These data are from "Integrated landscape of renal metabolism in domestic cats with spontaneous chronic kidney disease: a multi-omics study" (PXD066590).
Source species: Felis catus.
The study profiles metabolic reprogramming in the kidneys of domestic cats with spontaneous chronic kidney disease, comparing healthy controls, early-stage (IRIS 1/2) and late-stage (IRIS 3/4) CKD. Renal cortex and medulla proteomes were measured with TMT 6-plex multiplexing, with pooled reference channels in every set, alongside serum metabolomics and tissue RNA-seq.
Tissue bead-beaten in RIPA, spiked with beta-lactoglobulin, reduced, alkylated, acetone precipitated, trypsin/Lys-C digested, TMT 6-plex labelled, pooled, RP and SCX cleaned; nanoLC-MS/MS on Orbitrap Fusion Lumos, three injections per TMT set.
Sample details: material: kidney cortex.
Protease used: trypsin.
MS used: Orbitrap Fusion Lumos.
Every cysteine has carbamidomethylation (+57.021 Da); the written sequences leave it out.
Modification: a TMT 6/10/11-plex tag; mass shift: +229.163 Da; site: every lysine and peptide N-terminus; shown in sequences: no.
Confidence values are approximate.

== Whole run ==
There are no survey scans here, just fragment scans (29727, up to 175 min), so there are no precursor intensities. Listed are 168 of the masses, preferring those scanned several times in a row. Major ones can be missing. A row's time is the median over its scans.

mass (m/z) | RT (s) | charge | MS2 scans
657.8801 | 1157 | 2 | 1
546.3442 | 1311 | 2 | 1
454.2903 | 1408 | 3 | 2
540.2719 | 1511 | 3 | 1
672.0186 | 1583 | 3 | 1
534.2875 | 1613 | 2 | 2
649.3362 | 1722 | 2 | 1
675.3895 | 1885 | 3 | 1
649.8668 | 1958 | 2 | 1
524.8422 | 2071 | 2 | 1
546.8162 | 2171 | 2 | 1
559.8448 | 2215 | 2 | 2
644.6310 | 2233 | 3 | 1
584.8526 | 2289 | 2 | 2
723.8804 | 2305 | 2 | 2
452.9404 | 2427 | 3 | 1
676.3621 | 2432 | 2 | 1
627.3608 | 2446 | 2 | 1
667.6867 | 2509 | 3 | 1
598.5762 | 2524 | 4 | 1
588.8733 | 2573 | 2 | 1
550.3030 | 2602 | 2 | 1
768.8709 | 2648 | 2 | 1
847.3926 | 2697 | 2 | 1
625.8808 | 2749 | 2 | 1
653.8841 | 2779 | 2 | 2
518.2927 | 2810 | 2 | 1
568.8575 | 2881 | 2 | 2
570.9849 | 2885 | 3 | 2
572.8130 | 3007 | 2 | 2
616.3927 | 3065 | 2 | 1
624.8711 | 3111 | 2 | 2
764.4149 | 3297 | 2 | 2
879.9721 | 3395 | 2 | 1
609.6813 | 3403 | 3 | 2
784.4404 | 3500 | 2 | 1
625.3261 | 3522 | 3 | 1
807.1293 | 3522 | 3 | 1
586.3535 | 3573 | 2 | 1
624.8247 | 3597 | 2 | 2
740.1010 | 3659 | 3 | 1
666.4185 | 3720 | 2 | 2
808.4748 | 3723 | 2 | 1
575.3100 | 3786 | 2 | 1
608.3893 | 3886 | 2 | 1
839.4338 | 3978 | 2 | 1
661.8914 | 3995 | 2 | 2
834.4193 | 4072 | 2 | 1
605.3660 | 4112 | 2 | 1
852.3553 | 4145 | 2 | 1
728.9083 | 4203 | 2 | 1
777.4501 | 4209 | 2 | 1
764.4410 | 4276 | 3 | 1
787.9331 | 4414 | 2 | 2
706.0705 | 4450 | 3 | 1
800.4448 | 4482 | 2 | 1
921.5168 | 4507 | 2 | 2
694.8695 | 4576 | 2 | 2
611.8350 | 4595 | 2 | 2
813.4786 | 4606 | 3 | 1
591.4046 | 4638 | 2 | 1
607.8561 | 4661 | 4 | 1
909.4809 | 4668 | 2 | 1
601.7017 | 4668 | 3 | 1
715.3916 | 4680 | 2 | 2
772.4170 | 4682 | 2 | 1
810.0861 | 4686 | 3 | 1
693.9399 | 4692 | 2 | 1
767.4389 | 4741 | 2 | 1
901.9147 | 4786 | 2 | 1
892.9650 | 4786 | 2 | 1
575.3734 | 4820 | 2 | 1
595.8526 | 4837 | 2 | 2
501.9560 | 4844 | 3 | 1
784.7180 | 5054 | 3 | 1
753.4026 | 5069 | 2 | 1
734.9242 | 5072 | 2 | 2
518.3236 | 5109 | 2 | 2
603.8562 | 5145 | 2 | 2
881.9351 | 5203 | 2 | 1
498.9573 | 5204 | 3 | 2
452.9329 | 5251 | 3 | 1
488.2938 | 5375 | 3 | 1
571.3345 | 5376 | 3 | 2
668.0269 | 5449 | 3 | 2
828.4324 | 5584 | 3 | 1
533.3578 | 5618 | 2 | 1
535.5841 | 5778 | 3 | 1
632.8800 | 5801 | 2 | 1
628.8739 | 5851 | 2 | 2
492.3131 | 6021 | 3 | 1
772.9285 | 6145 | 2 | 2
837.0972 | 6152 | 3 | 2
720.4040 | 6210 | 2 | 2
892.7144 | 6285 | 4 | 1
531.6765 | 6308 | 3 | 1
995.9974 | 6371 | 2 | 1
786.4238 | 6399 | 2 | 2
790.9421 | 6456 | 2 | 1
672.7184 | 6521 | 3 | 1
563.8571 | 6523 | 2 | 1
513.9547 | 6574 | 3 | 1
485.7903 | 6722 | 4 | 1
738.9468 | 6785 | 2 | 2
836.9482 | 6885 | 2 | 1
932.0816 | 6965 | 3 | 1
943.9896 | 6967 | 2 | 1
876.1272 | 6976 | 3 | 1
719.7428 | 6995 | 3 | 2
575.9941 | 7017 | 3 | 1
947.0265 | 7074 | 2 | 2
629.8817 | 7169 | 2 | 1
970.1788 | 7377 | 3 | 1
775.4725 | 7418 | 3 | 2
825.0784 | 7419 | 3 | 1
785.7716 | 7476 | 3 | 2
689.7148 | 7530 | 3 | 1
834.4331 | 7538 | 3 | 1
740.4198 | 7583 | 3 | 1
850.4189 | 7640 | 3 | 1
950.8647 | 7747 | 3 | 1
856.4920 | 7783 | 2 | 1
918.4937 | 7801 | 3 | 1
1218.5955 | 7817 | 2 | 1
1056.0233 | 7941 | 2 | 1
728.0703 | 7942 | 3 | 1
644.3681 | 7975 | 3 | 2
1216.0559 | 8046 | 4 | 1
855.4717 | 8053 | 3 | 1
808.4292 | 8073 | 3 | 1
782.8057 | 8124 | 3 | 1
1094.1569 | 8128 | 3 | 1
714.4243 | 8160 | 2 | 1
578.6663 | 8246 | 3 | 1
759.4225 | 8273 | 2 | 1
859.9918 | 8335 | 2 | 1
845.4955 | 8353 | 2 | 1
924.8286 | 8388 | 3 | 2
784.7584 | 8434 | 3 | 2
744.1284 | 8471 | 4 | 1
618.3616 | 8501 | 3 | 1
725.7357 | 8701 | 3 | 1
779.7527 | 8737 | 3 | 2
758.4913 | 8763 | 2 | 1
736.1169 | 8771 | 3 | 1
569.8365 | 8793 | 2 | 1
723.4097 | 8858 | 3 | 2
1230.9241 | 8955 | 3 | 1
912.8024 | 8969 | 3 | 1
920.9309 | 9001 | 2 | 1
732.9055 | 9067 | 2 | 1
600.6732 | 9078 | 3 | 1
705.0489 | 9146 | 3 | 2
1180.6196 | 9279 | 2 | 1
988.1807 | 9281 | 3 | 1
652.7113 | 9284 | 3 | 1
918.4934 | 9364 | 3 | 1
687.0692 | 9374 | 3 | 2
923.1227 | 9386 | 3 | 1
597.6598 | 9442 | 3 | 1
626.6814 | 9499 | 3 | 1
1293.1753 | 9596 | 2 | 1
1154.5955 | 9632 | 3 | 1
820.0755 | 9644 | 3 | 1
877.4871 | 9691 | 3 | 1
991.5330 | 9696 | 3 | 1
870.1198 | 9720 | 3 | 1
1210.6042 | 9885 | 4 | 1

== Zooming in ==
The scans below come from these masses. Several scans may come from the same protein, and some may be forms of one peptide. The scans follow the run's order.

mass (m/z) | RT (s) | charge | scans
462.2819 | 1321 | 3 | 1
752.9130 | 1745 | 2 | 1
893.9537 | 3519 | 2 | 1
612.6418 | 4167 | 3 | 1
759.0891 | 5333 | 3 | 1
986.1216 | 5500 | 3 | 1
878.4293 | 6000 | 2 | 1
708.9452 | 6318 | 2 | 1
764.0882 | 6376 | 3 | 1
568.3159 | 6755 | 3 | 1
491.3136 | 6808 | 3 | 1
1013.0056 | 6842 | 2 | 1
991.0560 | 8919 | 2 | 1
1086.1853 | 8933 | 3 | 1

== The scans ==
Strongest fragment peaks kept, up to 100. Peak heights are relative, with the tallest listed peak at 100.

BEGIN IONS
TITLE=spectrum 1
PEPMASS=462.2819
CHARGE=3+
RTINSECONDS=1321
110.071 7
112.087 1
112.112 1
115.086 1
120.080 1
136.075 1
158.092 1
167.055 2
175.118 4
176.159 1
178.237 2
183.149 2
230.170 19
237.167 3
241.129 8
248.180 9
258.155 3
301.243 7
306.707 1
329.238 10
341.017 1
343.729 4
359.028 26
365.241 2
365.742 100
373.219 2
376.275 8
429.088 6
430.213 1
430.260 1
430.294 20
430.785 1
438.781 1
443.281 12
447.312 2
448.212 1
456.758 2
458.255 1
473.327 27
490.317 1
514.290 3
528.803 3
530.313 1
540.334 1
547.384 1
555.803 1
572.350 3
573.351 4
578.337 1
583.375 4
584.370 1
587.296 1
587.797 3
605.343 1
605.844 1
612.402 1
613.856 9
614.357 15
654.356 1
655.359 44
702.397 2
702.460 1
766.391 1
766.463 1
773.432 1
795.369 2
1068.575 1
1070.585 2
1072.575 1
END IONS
Peptide: VNPDTRPK (99%)
Fragment annotation:
mz,ion
365.742,y4++
655.359,b4
473.327,y2
230.170,tag ion
443.281,b2
329.238,b1
376.275,y1
301.243,a1
528.803,y7++
258.155,TR internal
237.167,y2++
456.758,b6++
612.402,y3-NH3
306.707,y3-NH3++
112.087,Imm-R-NH3
540.334,b3

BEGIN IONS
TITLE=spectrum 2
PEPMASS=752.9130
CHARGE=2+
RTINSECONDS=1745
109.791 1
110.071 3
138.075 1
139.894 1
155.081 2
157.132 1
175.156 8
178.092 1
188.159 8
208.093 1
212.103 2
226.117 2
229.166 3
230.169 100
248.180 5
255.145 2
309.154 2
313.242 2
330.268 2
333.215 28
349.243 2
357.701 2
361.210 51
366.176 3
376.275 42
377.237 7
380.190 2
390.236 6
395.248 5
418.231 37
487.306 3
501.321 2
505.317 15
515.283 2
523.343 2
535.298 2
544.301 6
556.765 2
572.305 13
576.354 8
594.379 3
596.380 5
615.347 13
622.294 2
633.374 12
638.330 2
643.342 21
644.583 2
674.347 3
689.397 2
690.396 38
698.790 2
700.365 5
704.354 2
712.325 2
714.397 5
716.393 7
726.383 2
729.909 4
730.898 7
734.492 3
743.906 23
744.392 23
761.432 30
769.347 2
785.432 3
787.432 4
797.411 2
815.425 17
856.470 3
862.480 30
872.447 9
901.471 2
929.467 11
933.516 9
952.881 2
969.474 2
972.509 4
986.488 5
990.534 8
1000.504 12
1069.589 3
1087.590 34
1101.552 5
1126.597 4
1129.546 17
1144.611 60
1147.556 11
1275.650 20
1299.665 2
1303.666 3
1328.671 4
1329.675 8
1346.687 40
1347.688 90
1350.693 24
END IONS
Peptide: MGPGATAGGAEK (99%)
Fragment annotation:
mz,ion
230.169,tag ion
1144.611,y11
361.210,b1
376.275,y1
690.396,y5
418.231,b2
1087.590,y10
862.480,y7
761.432,y6
333.215,a1
744.392,b6
743.906,precursor-H2O++
643.342,b5
815.425,b7
1129.546,b11
505.317,y2
572.305,b4
615.347,a5
633.374,y4
1000.504,b10
929.467,b9
872.447,b8
933.516,y8
990.534,y9
576.354,y3
716.393,a6
390.236,a2
544.301,y10++
1101.552,a11
1126.597,y11-H2O
787.432,a7
972.509,a10
487.306,y2-H2O
1069.589,y10-H2O
797.411,b7-H2O
515.283,b3
901.471,a9
155.081,GP internal
212.103,GPG internal
535.298,y10-H2O++
726.383,b6-H2O
226.117,PGA internal

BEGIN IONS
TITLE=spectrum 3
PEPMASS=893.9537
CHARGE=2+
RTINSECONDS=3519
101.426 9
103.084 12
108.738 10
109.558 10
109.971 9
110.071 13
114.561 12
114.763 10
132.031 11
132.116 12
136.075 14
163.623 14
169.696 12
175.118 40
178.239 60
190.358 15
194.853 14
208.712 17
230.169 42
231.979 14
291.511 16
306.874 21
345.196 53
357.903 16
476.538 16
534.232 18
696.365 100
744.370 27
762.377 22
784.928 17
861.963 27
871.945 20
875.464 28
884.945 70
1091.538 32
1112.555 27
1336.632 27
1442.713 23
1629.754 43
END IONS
Peptide: DTQTSITDSSALYR (99%)
Fragment annotation:
mz,ion
696.365,y6
884.945,precursor-H2O++
345.196,b1
230.169,tag ion
175.118,y1
1091.538,b8
875.464,b6
744.370,b5-H2O
1336.632,b11
1112.555,y10
1442.713,y13
762.377,b5
136.075,Imm-Y

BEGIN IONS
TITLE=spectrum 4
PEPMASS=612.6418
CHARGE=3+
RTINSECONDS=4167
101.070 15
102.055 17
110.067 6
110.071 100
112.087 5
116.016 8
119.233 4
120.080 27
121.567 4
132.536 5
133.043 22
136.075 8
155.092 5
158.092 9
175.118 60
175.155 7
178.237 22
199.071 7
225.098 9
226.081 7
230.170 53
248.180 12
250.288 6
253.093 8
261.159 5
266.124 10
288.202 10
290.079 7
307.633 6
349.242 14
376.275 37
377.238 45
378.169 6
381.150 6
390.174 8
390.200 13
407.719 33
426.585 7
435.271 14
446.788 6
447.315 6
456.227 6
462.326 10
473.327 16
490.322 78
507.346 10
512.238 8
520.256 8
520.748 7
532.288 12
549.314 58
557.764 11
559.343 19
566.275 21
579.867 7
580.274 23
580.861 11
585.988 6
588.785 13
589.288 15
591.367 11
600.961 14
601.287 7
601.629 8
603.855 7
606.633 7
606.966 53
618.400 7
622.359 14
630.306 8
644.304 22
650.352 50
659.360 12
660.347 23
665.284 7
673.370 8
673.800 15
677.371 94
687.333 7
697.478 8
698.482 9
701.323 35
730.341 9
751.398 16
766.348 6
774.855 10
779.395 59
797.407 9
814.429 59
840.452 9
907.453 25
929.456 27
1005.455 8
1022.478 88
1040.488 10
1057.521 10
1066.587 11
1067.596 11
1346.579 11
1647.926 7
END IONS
Peptide: FICEQDHQNFLR (99%)
Fragment annotation:
mz,ion
110.071,Imm-H
677.371,y5
1022.478,b6
490.322,b2
175.118,y1
814.429,y6
779.395,b4
549.314,y4
230.170,tag ion
606.966,precursor-NH3+++
650.352,b3
377.238,b1
701.323,b9++
407.719,y6++
120.080,Imm-F
929.456,y7
907.453,b5
660.347,y5-NH3
580.274,b7++
133.043,Imm-C(cam)
644.304,b8++
102.055,Imm-E
751.398,a4
101.070,Imm-Q
673.800,y10++
349.242,a1
435.271,y3
622.359,a3
532.288,y4-NH3
1346.579,y10
1057.521,y8
774.855,b10++
462.326,a2
1040.488,y8-NH3
288.202,y2
266.124,HQ internal
158.092,y1-NH3
730.341,y11++
797.407,y6-NH3
225.098,DH-CO internal
1005.455,b6-NH3
520.256,y8-H2O++
253.093,DH internal
390.174,QNF internal
290.079,CE internal
520.748,y8-NH3++
606.633,precursor-H2O+++
665.284,y10-NH3++
766.348,b10-NH3++
456.227,y7-H2O++
381.150,QDH internal
261.159,FL internal
112.087,Imm-R-NH3

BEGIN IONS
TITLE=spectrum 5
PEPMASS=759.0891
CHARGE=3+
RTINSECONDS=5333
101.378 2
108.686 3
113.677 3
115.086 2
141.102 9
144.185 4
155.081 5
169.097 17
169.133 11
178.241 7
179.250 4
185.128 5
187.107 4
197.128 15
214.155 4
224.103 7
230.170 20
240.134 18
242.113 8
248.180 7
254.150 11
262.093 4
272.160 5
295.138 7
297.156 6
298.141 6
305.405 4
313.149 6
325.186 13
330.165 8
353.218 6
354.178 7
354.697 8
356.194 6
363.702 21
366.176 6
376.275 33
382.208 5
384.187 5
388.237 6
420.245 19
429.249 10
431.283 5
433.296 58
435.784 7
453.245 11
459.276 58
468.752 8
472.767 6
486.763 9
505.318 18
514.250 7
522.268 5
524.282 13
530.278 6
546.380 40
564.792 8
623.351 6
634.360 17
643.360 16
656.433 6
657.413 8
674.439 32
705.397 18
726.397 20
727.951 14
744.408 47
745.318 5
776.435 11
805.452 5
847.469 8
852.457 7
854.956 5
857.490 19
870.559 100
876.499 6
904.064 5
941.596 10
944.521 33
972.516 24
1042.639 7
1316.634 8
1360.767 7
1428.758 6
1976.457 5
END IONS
Peptide: SAAPSTLDSSSTAPVQLGK (99%)
Fragment annotation:
mz,ion
870.559,y6
459.276,b3
433.296,y2
744.408,b6
546.380,y3
944.521,y17++
376.275,y1
674.439,y4
972.516,b8
230.170,tag ion
726.397,b6-H2O
857.490,b7
240.134,AAP internal
169.097,AP internal
643.360,b5
197.128,PV internal
325.186,PVQ internal
169.133,PV-CO internal
941.596,y7
141.102,AP-CO internal
330.165,TLD internal
657.413,y4-NH3
514.250,PSTLD internal
435.784,y6++
1042.639,y8
656.433,y4-H2O
388.237,b2
431.283,a3

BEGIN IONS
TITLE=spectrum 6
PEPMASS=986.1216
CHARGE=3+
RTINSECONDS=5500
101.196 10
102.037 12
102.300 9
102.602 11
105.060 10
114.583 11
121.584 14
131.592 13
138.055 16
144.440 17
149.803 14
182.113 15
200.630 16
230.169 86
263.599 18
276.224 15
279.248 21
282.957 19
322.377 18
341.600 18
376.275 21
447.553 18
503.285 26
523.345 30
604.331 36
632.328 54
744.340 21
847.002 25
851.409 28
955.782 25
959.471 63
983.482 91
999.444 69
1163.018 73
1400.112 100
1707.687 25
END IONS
Peptide: LCEPTEPCRDLEEDCGNEFK (90%)
Fragment annotation:
mz,ion
983.482,y6
230.169,tag ion
1163.018,y17++
999.444,y14++
959.471,b6
632.328,b3
604.331,a3
523.345,y2
503.285,b2
744.340,b10++
376.275,y1

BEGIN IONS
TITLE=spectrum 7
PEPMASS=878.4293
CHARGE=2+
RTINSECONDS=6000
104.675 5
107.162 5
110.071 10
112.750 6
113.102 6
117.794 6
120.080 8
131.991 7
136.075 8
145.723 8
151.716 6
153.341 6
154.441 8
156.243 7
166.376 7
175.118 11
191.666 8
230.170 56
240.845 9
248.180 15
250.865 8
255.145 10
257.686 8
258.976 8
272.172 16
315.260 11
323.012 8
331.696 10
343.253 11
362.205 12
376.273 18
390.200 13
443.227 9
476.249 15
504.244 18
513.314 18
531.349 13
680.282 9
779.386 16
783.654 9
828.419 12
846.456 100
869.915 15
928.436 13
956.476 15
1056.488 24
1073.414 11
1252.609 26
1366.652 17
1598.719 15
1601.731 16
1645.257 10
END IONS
Peptide: CNPVQGAMYSFPR (99%)
Fragment annotation:
mz,ion
230.170,tag ion
1252.609,y11
1056.488,y9
504.244,b2
1366.652,y12
272.172,y2
476.249,a2
869.915,precursor-NH3++
956.476,b7
390.200,b1
928.436,y8
828.419,b5
362.205,a1
175.118,y1
255.145,y2-NH3
136.075,Imm-Y
120.080,Imm-F

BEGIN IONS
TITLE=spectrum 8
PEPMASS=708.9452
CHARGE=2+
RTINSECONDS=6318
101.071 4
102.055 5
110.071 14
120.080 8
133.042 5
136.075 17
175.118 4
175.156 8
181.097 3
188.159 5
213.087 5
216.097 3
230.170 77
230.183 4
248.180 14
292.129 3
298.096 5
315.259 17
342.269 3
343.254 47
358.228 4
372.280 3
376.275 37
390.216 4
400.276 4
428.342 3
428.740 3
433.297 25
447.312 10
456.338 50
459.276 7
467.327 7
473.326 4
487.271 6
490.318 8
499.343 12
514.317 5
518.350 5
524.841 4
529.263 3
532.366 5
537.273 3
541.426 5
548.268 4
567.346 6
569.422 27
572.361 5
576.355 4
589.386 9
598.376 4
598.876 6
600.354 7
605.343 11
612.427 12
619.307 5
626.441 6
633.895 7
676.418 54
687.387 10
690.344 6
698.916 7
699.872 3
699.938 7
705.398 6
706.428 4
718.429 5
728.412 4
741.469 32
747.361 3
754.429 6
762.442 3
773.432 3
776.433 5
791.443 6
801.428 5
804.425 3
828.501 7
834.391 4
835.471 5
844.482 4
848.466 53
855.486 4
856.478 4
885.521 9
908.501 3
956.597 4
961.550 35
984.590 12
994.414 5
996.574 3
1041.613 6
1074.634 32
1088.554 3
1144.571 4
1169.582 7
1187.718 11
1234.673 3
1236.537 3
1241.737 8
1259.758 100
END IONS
Peptide: LLIGDSGVGK (65%) / IILGDSGVGK (35%)
I/L variants: identical fragment masses.
Fragment annotation, taking the likeliest candidate:
mz,ion
230.170,tag ion
676.418,y5
848.466,y7
456.338,b2
343.254,b1
376.275,y1
961.550,y8
741.469,b5
1074.634,y9
569.422,b3
433.297,y2
315.259,a1
984.590,b8
885.521,b7
589.386,y4
828.501,b6
699.938,precursor-H2O++
791.443,y6
1041.613,b9
626.441,b4
572.361,y4-NH3
532.366,y3
541.426,a3
956.597,a8
428.342,a2
773.432,y6-H2O

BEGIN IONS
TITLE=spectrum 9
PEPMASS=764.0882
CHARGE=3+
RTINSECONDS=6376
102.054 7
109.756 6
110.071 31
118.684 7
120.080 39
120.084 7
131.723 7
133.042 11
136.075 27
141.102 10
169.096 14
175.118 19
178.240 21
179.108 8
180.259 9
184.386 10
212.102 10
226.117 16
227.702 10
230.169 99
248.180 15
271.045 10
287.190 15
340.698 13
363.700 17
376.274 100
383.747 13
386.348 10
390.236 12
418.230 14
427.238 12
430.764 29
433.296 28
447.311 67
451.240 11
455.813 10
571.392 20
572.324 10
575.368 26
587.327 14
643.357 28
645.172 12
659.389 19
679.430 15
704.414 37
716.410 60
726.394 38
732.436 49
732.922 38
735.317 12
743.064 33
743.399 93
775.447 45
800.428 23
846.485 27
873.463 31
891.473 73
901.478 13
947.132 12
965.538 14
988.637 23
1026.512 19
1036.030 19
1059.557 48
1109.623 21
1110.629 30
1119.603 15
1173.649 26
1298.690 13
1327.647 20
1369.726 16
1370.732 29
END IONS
Peptide: unknown

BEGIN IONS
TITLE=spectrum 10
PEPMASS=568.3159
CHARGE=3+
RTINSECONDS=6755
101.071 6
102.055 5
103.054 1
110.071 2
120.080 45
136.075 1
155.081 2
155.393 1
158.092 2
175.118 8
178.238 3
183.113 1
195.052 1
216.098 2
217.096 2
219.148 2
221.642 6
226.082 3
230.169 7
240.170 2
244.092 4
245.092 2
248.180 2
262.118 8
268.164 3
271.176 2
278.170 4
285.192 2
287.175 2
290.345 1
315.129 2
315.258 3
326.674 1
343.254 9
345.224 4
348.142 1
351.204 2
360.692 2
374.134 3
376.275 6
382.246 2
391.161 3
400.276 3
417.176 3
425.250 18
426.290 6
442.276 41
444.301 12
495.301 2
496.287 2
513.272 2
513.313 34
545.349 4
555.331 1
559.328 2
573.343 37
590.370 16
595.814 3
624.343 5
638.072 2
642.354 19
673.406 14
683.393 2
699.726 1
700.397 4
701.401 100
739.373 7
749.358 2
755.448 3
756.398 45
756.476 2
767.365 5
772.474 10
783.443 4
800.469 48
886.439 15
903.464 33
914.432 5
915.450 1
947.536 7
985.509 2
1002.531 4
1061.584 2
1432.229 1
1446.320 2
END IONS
Peptide: LTEQVFNEAPGIR (99%)
Fragment annotation:
mz,ion
701.401,b4
800.469,b5
120.080,Imm-F
756.398,y7
442.276,y4
573.343,b3
513.313,y5
903.464,y8
642.354,y6
425.250,y4-NH3
886.439,y8-NH3
673.406,a4
444.301,b2
772.474,a5
343.254,b1
175.118,y1
262.118,FN internal
739.373,y7-NH3
230.169,tag ion
947.536,b6
101.071,Imm-Q
221.642,y4++
426.290,b2-H2O
102.055,Imm-E
624.343,y6-H2O
783.443,b5-NH3
244.092,NE internal
545.349,a3
345.224,y3
1002.531,y9
391.161,FNE internal
268.164,PGI internal
226.082,NE-H2O internal
315.258,a1
985.509,y9-NH3
496.287,y5-NH3
216.098,NE-CO internal
155.081,PG internal
158.092,y1-NH3
683.393,b4-H2O
315.129,NEA internal
1061.584,b7
271.176,y2-NH3
555.331,b3-H2O

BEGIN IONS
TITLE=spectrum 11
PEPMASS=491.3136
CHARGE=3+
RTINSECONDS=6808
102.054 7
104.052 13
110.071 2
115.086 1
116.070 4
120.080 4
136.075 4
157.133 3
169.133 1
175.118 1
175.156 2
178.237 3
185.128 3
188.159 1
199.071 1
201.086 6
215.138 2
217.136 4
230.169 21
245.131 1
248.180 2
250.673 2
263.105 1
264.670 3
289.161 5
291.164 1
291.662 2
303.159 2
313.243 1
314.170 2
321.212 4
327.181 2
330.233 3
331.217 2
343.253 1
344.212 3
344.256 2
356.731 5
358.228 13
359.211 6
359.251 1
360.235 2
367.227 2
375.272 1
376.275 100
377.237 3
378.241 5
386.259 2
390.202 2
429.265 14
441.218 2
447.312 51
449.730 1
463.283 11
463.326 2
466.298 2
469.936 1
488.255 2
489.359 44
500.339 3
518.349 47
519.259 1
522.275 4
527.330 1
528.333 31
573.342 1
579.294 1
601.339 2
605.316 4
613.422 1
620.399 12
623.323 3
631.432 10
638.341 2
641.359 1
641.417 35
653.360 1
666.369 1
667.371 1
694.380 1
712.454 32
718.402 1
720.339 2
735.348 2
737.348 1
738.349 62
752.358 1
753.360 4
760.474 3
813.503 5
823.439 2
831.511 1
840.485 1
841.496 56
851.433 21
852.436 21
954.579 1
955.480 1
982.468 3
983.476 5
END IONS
Peptide: QAVLAELAAK (99%)
Fragment annotation:
mz,ion
376.275,y1
841.496,b6
447.312,y2
518.349,y3
641.417,b4
712.454,b5
528.333,b3
230.169,tag ion
429.265,b2
358.228,b1
631.432,y4
102.054,Imm-E
201.086,AE internal
813.503,y6-H2O
500.339,a3
760.474,y5
185.128,LA internal
157.133,LA-CO internal
330.233,a1
314.170,LAE internal
359.251,y1-NH3
954.579,b7
831.511,y6
613.422,y4-H2O

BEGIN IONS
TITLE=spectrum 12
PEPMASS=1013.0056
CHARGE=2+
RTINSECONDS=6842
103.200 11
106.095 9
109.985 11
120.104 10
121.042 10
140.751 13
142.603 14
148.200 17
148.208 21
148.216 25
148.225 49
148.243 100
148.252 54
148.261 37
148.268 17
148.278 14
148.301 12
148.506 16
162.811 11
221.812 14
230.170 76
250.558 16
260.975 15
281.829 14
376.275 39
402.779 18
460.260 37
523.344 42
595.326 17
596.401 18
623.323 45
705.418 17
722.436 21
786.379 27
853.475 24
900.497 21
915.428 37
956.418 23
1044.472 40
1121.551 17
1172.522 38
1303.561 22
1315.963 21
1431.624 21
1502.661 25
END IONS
Peptide: TEYYEEQMQAFK (99%)
Fragment annotation:
mz,ion
230.170,tag ion
623.323,b3
523.344,y2
1044.472,b6
376.275,y1
1172.522,b7
460.260,b2
915.428,b5
786.379,b4
1502.661,b10
853.475,y5
1303.561,b8
1431.624,b9
722.436,y4
595.326,a3
705.418,y4-NH3

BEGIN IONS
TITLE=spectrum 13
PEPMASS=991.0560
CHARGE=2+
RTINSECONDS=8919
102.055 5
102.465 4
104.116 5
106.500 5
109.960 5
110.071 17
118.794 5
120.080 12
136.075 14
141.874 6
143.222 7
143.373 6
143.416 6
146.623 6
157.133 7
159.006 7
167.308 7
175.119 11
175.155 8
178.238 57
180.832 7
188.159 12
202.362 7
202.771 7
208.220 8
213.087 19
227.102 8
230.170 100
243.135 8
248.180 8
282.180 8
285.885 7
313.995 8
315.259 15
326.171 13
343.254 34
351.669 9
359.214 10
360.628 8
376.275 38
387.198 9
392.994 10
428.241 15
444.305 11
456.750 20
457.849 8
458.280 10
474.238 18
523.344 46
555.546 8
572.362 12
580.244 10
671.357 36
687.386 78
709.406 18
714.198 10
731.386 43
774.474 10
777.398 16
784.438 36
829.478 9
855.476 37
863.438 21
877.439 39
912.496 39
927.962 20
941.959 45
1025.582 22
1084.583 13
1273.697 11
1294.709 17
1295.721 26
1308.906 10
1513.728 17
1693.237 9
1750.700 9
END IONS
Peptide: LTGADPIFIDADFK (99%)
Fragment annotation:
mz,ion
230.170,tag ion
687.386,b5
523.344,y2
376.275,y1
784.438,b6
343.254,b1
709.406,y4
1294.709,y9
315.259,a1
326.171,DPI internal
1084.583,y7
572.362,b4
120.080,Imm-F
444.305,b2

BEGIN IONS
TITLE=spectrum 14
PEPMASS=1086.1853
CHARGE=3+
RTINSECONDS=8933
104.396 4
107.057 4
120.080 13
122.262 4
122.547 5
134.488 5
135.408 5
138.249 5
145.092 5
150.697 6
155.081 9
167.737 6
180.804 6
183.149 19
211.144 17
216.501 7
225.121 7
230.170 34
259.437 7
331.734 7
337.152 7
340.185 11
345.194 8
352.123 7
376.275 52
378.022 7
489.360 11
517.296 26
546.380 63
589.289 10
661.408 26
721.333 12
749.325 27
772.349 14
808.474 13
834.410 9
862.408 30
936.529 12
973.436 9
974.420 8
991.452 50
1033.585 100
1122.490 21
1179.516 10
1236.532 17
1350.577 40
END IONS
Peptide: NMNCIEMGGNPLENSGFEPGAFDGLK (99%)
Fragment annotation:
mz,ion
1033.585,y8
546.380,y3
376.275,y1
991.452,b6
1350.577,b10
230.170,tag ion
862.408,b5
749.325,b4
661.408,y4
517.296,y8++
1122.490,b7
183.149,PL-CO internal
1236.532,b9
211.144,PL internal
808.474,y5
120.080,Imm-F
936.529,y7
721.333,a4
489.360,y2
340.185,PLE internal
589.289,b3
1179.516,b8
834.410,a5
973.436,b6-H2O
155.081,PG internal
974.420,b6-NH3

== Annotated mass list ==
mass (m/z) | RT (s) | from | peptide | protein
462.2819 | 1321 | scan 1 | VNPDTRPK | SURF1
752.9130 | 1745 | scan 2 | MGPGATAGGAEK | RAB1A
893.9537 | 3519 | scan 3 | DTQTSITDSSALYR | SRPRB
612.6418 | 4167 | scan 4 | FICEQDHQNFLR | HSPA4L
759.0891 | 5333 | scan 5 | SAAPSTLDSSSTAPVQLGK | SRPRB
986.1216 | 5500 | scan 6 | LCEPTEPCRDLEEDCGNEFK | Complement component C9 (A0ABI8A5A3)
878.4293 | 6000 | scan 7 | CNPVQGAMYSFPR | GPT
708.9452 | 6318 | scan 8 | LLIGDSGVGK (I or L uncertain) | RAB1A
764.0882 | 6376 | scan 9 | not assigned | -
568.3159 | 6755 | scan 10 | LTEQVFNEAPGIR | GPT
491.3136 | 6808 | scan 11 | QAVLAELAAK | GPT
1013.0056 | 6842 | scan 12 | TEYYEEQMQAFK | Complement component C9 (A0ABI8A5A3)
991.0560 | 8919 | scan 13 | LTGADPIFIDADFK | SURF1
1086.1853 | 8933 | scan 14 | NMNCIEMGGNPLENSGFEPGAFDGLK | ATP2B3

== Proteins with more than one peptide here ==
- Scans 1 and 13: 2 peptides of SURF1-like protein (SURF1, A0ABI7VTM7). These scans cover residues 235-242 and 286-299 of its 348 residues.
- Scans 2 and 8: 2 peptides of small monomeric GTPase (RAB1A, A0ABI7ZMN3). These scans cover residues 57-66 and 218-229 of its 247 residues.
- Scans 3 and 5: 2 peptides of Signal recognition particle receptor subunit beta (SRPRB, A0ABI7XYM7). These scans cover residues 116-129 and 234-252 of its 296 residues.
- Scans 6 and 12: 2 peptides of Complement component C9 (C9, A0ABI8A5A3). These scans cover residues 87-106 and 214-225 of its 562 residues.
- Scans 7, 10 and 11: 3 peptides of alanine transaminase (GPT, A0ABI7VSH9). These scans cover residues 380-389 and 392-417 of its 557 residues.